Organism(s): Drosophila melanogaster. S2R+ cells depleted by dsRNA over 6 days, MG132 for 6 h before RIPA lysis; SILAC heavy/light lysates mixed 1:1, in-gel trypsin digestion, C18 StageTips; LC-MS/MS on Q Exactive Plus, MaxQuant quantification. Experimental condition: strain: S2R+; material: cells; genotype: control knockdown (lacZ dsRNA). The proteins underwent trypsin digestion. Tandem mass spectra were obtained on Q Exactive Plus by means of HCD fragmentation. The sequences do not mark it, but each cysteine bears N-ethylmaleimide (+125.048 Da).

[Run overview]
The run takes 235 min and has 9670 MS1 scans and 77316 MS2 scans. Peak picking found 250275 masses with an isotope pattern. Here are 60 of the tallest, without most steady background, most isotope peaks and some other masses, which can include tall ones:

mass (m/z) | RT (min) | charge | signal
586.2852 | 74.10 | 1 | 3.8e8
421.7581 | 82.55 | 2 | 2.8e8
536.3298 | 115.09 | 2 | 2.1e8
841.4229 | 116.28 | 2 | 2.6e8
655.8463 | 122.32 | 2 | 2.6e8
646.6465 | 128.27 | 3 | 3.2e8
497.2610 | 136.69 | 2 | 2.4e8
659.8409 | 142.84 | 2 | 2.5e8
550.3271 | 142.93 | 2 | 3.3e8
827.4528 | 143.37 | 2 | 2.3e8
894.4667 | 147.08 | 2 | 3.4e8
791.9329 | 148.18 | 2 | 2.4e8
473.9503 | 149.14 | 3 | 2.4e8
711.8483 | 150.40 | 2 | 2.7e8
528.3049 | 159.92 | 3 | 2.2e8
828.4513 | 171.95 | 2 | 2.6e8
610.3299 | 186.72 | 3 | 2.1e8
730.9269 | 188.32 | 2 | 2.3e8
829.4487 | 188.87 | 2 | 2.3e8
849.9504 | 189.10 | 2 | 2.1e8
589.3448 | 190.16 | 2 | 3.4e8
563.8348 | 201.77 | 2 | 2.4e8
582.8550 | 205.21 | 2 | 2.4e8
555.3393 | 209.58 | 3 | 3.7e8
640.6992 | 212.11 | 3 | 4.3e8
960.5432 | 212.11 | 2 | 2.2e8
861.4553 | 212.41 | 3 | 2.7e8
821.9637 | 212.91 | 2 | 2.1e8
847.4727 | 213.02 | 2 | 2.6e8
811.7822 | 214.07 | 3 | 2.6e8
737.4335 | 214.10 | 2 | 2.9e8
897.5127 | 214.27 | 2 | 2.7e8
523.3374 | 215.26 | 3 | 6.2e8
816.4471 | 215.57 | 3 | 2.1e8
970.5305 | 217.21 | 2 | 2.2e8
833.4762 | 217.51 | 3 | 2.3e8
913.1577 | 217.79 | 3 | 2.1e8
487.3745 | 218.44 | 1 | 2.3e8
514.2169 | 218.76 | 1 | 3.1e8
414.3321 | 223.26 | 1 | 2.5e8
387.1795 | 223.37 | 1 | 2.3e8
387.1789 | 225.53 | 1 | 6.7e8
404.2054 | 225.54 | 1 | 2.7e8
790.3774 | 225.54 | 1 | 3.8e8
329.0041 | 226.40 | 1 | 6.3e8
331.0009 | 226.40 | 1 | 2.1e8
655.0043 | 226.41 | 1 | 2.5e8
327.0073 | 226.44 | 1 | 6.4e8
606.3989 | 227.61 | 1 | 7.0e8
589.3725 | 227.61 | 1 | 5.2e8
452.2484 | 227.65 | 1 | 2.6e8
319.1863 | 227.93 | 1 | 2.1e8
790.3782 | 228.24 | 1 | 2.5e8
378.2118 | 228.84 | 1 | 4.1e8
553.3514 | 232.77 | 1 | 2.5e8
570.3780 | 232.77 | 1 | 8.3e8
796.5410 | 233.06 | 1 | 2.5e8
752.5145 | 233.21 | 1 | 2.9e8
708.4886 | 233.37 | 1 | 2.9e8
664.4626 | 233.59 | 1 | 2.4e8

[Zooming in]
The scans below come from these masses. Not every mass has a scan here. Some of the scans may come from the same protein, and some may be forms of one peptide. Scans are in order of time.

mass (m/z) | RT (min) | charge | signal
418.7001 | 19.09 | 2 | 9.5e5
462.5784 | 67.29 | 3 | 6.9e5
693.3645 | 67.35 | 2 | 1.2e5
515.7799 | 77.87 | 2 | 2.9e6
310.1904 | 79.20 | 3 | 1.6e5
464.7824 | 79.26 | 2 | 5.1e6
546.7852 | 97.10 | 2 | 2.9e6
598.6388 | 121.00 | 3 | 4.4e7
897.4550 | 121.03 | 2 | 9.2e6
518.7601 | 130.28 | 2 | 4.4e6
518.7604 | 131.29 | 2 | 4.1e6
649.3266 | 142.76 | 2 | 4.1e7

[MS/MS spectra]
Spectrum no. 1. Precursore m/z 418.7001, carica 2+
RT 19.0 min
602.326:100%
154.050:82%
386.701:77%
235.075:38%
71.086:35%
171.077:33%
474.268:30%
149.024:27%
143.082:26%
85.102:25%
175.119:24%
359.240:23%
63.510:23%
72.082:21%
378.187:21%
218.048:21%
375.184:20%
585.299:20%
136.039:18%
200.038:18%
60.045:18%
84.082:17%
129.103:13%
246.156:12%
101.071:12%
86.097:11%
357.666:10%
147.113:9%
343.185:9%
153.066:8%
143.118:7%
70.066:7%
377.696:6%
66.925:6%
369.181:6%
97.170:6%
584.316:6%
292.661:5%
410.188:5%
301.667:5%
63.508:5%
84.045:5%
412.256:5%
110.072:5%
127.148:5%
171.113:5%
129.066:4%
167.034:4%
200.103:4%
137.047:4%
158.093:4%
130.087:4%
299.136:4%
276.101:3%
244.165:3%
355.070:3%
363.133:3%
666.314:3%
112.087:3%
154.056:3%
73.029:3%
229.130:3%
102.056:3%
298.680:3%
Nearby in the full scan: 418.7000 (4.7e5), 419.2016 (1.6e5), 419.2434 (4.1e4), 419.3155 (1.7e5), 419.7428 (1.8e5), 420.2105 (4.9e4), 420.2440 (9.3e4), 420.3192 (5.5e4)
Best candidate: SM(+15.99)QDLAR
Match confidence: secure
Source protein: RNA helicase (Mtr4, Q9Y134)
Ions assigned: 602.326 y5, 386.701 prec-CH4SO 2+, 235.075 b2, 171.077 b2-CH4SO, 474.268 y4, 175.119 y1, 359.240 y3, 375.184 y6 2+, 585.299 y5-NH3, 60.045 a1, 246.156 y2, 101.071 Imm-Q, 86.097 Imm-L/I, 343.185 y6-CH4SO 2+, 584.316 y5-H2O, 292.661 y5-H2O 2+, 410.188 prec-NH3 2+, 301.667 y5 2+, 84.045 Imm-Q-NH3, 158.093 y1-NH3, 299.136 b3-CH4SO, 363.133 b3, 112.087 Imm-R-NH3, 229.130 y2-NH3

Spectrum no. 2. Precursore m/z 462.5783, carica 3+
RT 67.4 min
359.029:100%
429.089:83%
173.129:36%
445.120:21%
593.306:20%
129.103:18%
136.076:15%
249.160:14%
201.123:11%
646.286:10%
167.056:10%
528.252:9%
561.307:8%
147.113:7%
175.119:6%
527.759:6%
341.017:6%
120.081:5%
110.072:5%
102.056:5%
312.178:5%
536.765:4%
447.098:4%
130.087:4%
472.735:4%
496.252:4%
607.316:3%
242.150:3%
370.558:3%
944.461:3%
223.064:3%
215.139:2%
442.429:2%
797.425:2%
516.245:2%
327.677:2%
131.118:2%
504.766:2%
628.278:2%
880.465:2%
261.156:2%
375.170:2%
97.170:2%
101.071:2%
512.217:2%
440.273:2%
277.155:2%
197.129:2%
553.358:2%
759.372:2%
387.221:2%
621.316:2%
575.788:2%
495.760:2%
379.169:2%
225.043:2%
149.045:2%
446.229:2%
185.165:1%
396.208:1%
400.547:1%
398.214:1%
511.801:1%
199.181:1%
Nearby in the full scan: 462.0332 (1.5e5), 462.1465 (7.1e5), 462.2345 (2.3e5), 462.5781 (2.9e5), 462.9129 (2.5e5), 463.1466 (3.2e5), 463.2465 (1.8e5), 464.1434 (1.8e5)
Best candidate: SLLQM(+15.99)DELKHR
Match confidence: secure
Source protein: RNA helicase (Mtr4, Q9Y134)
Ions assigned: 173.129 a2, 593.306 y9 2+, 201.123 b2, 528.252 y8-NH3 2+, 561.307 y9-CH4SO 2+, 175.119 y1, 527.759 y8-H2O 2+, 110.072 Imm-H, 102.056 Imm-E, 312.178 y2, 536.765 y8 2+, 472.735 y7 2+, 944.461 y7, 797.425 y6, 504.766 y8-CH4SO 2+, 880.465 y7-CH4SO, 101.071 Imm-Q, 440.273 y3, 553.358 y4

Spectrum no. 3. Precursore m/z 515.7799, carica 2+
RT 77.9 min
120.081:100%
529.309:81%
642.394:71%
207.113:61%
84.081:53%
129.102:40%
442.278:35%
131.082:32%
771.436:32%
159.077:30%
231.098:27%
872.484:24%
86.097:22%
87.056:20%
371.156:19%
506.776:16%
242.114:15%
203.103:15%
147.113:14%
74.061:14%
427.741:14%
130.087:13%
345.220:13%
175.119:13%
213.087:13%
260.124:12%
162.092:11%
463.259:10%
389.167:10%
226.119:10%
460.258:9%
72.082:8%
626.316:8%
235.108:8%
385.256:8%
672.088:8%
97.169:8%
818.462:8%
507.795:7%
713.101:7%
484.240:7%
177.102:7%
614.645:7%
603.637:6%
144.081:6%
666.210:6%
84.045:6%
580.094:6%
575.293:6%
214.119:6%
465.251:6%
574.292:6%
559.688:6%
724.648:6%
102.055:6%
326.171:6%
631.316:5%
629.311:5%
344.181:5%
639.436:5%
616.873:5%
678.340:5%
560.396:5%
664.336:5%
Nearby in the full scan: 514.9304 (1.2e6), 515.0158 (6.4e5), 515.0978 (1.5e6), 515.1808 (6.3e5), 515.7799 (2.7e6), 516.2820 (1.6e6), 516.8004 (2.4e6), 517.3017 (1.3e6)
Best candidate: SATELSGPLR
Match confidence: secure
Source protein: RNA helicase (Mtr4, Q9Y134)
Ions assigned: 529.309 y5, 642.394 y6, 442.278 y4, 131.082 a2, 771.436 y7, 159.077 b2, 231.098 TE internal, 872.484 y8, 86.097 Imm-L/I, 371.156 b4-H2O, 506.776 prec-H2O 2+, 242.114 b3-H2O, 203.103 TE-CO internal, 74.061 Imm-T, 427.741 y8-H2O 2+, 175.119 y1, 213.087 TE-H2O internal, 260.124 b3, 463.259 y9-H2O 2+, 389.167 b4, 385.256 y3, 484.240 b5-H2O, 84.045 Imm-E-H2O, 102.055 Imm-E, 326.171 TEL-H2O internal, 344.181 TEL internal

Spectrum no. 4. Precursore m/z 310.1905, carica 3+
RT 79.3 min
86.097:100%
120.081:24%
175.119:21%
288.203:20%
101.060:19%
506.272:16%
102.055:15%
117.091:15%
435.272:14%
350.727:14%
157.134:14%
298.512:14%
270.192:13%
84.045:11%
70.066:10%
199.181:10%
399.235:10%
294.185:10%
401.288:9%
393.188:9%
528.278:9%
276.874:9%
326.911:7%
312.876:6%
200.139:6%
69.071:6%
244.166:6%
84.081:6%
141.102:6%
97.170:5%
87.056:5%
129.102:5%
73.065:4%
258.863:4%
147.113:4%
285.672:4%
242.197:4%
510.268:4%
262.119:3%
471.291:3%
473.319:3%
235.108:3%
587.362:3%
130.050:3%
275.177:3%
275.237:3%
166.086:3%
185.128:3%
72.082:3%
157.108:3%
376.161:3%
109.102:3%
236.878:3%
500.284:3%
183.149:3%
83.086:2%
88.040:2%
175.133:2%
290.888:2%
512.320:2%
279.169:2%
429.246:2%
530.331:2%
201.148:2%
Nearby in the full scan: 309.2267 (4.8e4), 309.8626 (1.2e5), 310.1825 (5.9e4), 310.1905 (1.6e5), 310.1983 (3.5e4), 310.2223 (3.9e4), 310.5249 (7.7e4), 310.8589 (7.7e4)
Best candidate: RLEELLR
Match confidence: probable
Source protein: RNA helicase (Mtr4, Q9Y134) (or a close relative)
Ions assigned: 86.097 Imm-L/I, 175.119 y1, 288.203 y2, 102.055 Imm-E, 270.192 b2, 84.045 Imm-E-H2O, 399.235 b3, 401.288 y3, 528.278 b4, 242.197 a2, 510.268 b4-H2O, 157.108 y1-H2O, 500.284 a4, 512.320 y4-H2O, 530.331 y4, 201.148 y3 2+

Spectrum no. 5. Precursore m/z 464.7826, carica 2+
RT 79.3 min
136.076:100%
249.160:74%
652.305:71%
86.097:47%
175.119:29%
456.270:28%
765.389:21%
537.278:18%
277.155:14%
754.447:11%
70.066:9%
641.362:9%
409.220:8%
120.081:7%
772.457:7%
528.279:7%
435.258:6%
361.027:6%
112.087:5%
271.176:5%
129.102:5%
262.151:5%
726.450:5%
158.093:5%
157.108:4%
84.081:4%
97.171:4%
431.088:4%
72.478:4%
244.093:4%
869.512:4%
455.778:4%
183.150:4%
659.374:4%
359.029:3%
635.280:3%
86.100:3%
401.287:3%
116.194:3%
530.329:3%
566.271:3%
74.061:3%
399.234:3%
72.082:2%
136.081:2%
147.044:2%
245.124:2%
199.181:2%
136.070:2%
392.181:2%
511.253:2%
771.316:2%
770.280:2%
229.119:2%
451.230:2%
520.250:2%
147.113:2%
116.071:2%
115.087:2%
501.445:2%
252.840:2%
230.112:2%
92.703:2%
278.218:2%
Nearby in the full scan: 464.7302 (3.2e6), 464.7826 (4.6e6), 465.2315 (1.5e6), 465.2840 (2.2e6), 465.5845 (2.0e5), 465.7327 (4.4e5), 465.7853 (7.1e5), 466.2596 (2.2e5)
Same neutral mass as scan 4, at another charge and at about the same time. Shared peaks include that scan's b3, b4, y1, y3 and y4.
Best candidate: RLEELLR
Match confidence: secure
Source protein: RNA helicase (Mtr4, Q9Y134) (or a close relative)
Ions assigned: 86.097 Imm-L/I, 175.119 y1, 456.270 prec-NH3 2+, 754.447 b6, 641.362 b5, 772.457 y6, 528.279 b4, 112.087 Imm-R-NH3, 271.176 y2-NH3, 726.450 a6, 158.093 y1-NH3, 157.108 y1-H2O, 455.778 prec-H2O 2+, 659.374 y5, 401.287 y3, 530.329 y4, 399.234 b3, 511.253 b4-NH3
Apparently also in the isolation window: YLDQFSR [z=2] - 262.151 y2, 277.155 b2, 392.181 b3, 409.220 y3, 537.278 y4, 652.305 y5, 765.389 y6

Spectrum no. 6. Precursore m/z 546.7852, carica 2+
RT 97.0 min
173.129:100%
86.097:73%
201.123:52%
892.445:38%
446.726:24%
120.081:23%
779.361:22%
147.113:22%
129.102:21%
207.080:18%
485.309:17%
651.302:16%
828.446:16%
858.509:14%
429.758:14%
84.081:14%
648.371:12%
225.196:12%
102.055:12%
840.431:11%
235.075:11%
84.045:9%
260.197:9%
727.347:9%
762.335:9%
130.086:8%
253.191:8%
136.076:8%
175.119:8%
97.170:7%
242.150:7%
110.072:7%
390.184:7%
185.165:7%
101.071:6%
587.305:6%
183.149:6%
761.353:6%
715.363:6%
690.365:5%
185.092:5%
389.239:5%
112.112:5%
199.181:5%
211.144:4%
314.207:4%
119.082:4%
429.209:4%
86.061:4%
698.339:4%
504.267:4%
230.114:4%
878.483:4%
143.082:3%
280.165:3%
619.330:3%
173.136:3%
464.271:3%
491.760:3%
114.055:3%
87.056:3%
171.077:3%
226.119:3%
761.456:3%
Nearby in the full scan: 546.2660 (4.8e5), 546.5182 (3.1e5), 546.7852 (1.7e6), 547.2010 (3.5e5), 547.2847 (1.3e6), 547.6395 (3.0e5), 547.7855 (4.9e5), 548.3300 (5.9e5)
Relative to scan 2, the neutral mass is about 293.16 Da lighter. Recurring here: scan 2's b2. Moved by the same mass, divided by the ion's charge: scan 2's y3 to 147.113 (y1 here), y4 to 260.197 (y2 here), y6 to 504.267 (y4 here), y7 to 651.302 (y5 here), y8 2+ to 390.184 (y6 2+ here).
Best candidate: SLLQM(+15.99)DELK
Match confidence: secure
Source protein: RNA helicase (Mtr4, Q9Y134)
Ions assigned: 173.129 a2, 86.097 Imm-L/I, 201.123 b2, 892.445 y7, 446.726 y7 2+, 779.361 y6, 147.113 y1, 129.102 y1-H2O, 651.302 y5, 828.446 y7-CH4SO, 84.081 Imm-K-NH3, 102.055 Imm-E, 84.045 Imm-E-H2O, 260.197 y2, 762.335 y6-NH3, 130.086 y1-NH3, 242.150 LQ internal, 390.184 y6 2+, 101.071 Imm-Q, 587.305 y5-CH4SO, 761.353 y6-H2O, 715.363 y6-CH4SO, 389.239 y3, 314.207 b3, 504.267 y4

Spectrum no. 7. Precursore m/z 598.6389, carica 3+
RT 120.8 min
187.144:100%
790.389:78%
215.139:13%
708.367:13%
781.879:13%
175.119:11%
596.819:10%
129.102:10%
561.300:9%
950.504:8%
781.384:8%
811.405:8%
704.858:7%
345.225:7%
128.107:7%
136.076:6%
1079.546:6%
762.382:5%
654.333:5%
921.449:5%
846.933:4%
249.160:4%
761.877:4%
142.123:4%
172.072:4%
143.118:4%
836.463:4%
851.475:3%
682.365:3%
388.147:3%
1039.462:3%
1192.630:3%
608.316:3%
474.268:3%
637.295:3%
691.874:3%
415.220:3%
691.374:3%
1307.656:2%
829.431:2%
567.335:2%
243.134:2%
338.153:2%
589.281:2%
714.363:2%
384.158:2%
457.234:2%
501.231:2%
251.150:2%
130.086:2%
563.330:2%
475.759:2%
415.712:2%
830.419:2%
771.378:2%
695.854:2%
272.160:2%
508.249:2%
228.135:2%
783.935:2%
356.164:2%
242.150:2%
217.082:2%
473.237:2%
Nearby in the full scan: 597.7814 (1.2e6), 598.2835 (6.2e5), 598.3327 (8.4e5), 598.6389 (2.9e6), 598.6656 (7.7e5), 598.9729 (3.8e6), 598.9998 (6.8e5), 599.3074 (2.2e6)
Best candidate: TIGNTDLENKFSEGIR
Match confidence: secure
Source protein: RNA helicase (Mtr4, Q9Y134)
Ions assigned: 187.144 a2, 790.389 y14 2+, 215.139 b2, 708.367 y6, 781.879 y14-NH3 2+, 175.119 y1, 596.819 y10 2+, 561.300 y5, 950.504 y8, 781.384 y14-H2O 2+, 704.858 y12 2+, 345.225 y3, 1079.546 y9, 762.382 y13 2+ iso1, 654.333 y11 2+, 846.933 y15 2+, 761.877 y13 2+, 172.072 GN internal, 836.463 y7, 388.147 GNTD internal, 1192.630 y10, 474.268 y4, 1307.656 y11, 243.134 LE internal, 475.759 y8 2+, 695.854 y12-H2O 2+, 272.160 b3, 217.082 TD internal

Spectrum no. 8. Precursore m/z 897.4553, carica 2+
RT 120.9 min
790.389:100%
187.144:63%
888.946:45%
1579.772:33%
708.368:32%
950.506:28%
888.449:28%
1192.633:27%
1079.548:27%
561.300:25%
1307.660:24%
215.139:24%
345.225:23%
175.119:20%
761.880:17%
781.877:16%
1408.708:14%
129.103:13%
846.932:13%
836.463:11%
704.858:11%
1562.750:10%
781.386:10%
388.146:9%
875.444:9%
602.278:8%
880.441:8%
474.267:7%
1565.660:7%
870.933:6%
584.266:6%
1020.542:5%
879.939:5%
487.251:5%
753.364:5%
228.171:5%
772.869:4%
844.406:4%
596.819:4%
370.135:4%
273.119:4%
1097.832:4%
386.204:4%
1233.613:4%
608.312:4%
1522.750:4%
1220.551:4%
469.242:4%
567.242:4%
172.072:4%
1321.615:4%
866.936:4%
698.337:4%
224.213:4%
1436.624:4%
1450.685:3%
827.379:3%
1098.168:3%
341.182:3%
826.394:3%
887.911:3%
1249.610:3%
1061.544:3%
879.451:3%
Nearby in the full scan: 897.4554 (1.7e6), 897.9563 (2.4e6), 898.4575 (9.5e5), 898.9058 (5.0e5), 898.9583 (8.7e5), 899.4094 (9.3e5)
The same neutral mass as scan 7, at another charge and at about the same time. The peaks in common include scan 7's y9, y10, y10 2+, y11, y12 2+, y13 2+, y14 2+ and y15 2+.
Best candidate: TIGNTDLENKFSEGIR
Match confidence: secure
Source protein: RNA helicase (Mtr4, Q9Y134)
Ions assigned: 790.389 y14 2+, 187.144 a2, 888.946 prec-NH3 2+, 1579.772 y14, 708.368 y6, 950.506 y8, 888.449 prec-H2O 2+, 1192.633 y10, 1079.548 y9, 561.300 y5, 1307.660 y11, 215.139 b2, 345.225 y3, 175.119 y1, 761.880 y13 2+, 781.877 y14-NH3 2+, 1408.708 y12, 846.932 y15 2+, 836.463 y7, 704.858 y12 2+, 1562.750 y14-NH3, 781.386 y14-H2O 2+, 388.146 GNTD internal, 602.278 b6, 474.267 y4, 584.266 b6-H2O, 487.251 b5, 753.364 y13-NH3 2+, 844.406 b8, 596.819 y10 2+, 273.119 GNT internal, 386.204 b4, 1233.613 b11, 1522.750 y13, 469.242 b5-H2O, 172.072 GN internal, 698.337 b7-NH3, 827.379 b8-NH3, 826.394 b8-H2O, 1061.544 y9-H2O

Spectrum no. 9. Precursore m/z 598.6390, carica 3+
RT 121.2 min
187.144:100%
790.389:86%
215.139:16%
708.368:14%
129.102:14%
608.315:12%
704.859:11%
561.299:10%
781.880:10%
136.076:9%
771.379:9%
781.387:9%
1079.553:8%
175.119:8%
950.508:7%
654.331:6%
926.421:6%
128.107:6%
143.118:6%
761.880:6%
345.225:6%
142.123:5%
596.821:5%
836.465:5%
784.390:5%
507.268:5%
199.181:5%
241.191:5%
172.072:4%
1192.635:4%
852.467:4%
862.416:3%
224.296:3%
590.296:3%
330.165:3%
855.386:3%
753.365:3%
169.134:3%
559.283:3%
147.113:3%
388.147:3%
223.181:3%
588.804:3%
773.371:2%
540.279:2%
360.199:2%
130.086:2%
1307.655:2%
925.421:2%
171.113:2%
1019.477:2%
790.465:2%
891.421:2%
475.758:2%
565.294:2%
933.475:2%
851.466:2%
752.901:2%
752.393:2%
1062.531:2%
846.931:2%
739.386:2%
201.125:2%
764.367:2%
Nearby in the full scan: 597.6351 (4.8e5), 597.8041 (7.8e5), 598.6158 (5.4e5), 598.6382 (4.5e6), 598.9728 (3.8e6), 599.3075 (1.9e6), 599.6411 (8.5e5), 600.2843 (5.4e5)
Same precursor as scan 7 and at about the same time. Recurring here: scan 7's y10, y10 2+, y11, y11 2+, y12 2+, y13 2+, y14 2+ and y15 2+.
Best candidate: TIGNTDLENKFSEGIR
Match confidence: secure
Source protein: RNA helicase (Mtr4, Q9Y134)
Ions assigned: 187.144 a2, 790.389 y14 2+, 215.139 b2, 708.368 y6, 704.859 y12 2+, 561.299 y5, 781.880 y14-NH3 2+, 781.387 y14-H2O 2+, 1079.553 y9, 175.119 y1, 950.508 y8, 654.331 y11 2+, 143.118 IG-CO internal, 761.880 y13 2+, 345.225 y3, 596.821 y10 2+, 836.465 y7, 172.072 GN internal, 1192.635 y10, 330.165 TDL internal, 753.365 y13-NH3 2+, 388.147 GNTD internal, 540.279 y9 2+, 1307.655 y11, 171.113 IG internal, 475.758 y8 2+, 933.475 y8-NH3, 1062.531 y9-NH3, 846.931 y15 2+

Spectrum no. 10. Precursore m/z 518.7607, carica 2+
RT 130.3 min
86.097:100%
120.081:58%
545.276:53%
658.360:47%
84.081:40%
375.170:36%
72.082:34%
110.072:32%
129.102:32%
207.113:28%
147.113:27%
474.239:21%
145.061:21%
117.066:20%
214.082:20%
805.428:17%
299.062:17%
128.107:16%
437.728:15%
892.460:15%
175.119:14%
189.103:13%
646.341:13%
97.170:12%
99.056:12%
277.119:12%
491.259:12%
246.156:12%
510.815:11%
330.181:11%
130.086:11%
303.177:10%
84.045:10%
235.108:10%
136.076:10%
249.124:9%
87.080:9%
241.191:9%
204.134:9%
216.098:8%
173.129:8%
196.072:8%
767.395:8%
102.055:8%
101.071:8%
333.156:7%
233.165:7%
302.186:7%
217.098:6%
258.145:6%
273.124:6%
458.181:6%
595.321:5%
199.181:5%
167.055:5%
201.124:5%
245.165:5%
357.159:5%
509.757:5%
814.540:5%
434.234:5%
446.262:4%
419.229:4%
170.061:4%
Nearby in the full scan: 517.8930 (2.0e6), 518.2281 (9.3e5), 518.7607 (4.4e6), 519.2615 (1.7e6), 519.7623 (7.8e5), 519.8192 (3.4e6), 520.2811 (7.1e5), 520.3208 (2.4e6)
Best candidate: GSSFLAVCK
Match confidence: secure
Source protein: RNA helicase (Mtr4, Q9Y134)
Ions assigned: 86.097 Imm-L/I, 120.081 Imm-F, 545.276 y4, 658.360 y5, 84.081 Imm-K-NH3, 375.170 y2, 72.082 Imm-V, 129.102 y1-H2O, 207.113 SF-CO internal, 147.113 y1, 474.239 y3, 145.061 b2, 117.066 a2, 214.082 b3-H2O, 805.428 y6, 437.728 y7-H2O 2+, 892.460 y7, 130.086 y1-NH3, 235.108 SF internal, 217.098 SF-H2O internal, 357.159 y2-H2O, 509.757 prec-H2O 2+, 419.229 SFLA internal

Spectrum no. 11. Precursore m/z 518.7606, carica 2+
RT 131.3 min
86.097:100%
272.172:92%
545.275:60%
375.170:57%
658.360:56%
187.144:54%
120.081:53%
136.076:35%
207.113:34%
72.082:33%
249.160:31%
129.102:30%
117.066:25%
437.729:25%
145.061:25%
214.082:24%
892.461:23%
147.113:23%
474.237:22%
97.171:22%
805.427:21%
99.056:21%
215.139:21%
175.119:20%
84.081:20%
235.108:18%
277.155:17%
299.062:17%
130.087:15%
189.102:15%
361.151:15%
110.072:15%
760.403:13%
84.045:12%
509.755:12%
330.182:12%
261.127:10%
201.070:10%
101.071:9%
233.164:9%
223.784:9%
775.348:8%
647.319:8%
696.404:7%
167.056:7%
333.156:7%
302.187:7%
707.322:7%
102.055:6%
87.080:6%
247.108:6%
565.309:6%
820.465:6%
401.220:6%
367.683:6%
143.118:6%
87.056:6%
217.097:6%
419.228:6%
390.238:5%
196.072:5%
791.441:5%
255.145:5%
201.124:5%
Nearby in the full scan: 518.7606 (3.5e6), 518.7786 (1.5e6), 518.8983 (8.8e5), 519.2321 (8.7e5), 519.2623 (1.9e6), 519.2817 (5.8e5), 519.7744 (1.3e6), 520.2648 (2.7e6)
The same precursor as scan 10. Shared peaks include scan 10's b2, y1, y2, y3, y4, y5, y6 and y7.
Best candidate: GSSFLAVCK
Match confidence: secure
Source protein: RNA helicase (Mtr4, Q9Y134)
Ions assigned: 86.097 Imm-L/I, 545.275 y4, 375.170 y2, 658.360 y5, 120.081 Imm-F, 207.113 SF-CO internal, 72.082 Imm-V, 129.102 y1-H2O, 117.066 a2, 437.729 y7-H2O 2+, 145.061 b2, 214.082 b3-H2O, 892.461 y7, 147.113 y1, 474.237 y3, 805.427 y6, 84.081 Imm-K-NH3, 235.108 SF internal, 130.087 y1-NH3, 361.151 b4-H2O, 509.755 prec-H2O 2+, 217.097 SF-H2O internal, 419.228 SFLA internal

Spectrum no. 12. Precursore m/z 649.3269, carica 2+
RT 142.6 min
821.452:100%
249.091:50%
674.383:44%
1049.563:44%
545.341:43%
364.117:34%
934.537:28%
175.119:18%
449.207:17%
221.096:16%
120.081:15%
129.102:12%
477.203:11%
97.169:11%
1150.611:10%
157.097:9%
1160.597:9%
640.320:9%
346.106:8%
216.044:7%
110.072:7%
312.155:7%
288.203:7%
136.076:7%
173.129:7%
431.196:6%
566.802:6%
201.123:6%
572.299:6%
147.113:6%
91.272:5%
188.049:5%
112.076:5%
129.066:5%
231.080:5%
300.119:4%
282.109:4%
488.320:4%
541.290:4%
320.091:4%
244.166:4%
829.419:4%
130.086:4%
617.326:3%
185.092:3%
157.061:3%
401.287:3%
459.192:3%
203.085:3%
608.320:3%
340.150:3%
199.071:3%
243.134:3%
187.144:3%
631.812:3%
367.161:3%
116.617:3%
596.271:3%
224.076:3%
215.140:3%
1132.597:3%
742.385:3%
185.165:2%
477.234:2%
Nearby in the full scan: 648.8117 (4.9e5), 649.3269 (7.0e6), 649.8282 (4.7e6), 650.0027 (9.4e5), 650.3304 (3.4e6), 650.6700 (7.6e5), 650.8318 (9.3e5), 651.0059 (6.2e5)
Best candidate: M(+15.99)TDIFEGSIIR
Match confidence: secure
Source protein: RNA helicase (Mtr4, Q9Y134)
Ions assigned: 821.452 y7, 249.091 b2, 674.383 y6, 1049.563 y9, 545.341 y5, 364.117 b3, 934.537 y8, 175.119 y1, 449.207 a4, 221.096 a2, 120.081 Imm-F, 477.203 b4, 1150.611 y10, 640.320 prec-H2O 2+, 346.106 b3-H2O, 288.203 y2, 173.129 SI-CO internal, 566.802 y10-H2O 2+, 201.123 SI internal, 231.080 b2-H2O, 300.119 b3-CH4SO, 488.320 y4, 617.326 prec-CH4SO 2+, 185.092 b2-CH4SO, 401.287 y3, 459.192 b4-H2O, 1132.597 y10-H2O, 477.234 TDIF internal

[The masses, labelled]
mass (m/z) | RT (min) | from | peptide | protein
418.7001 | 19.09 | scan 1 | SM(+15.99)QDLAR | Mtr4
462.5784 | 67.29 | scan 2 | SLLQM(+15.99)DELKHR | Mtr4
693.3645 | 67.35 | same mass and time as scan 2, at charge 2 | SLLQM(+15.99)DELKHR | Mtr4
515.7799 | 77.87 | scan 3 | SATELSGPLR | Mtr4
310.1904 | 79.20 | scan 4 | RLEELLR | Mtr4 (or a close relative)
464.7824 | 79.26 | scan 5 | RLEELLR | Mtr4 (or a close relative)
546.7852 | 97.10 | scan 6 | SLLQM(+15.99)DELK | Mtr4
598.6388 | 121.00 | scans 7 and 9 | TIGNTDLENKFSEGIR | Mtr4
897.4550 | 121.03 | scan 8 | TIGNTDLENKFSEGIR | Mtr4
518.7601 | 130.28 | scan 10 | GSSFLAVCK | Mtr4
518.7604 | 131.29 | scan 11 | GSSFLAVCK | Mtr4
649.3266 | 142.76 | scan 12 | M(+15.99)TDIFEGSIIR | Mtr4

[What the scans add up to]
- Scans 1, 2, 3, 4, 5, 6, 7, 8, 9, 10, 11 and 12: 8 peptides of RNA helicase (Mtr4, Q9Y134). These scans cover residues 857-867, 937-953, 989-1008, 1012-1018 and 1026-1041 of its 1055 residues. 1 of the peptides could also come from a close relative.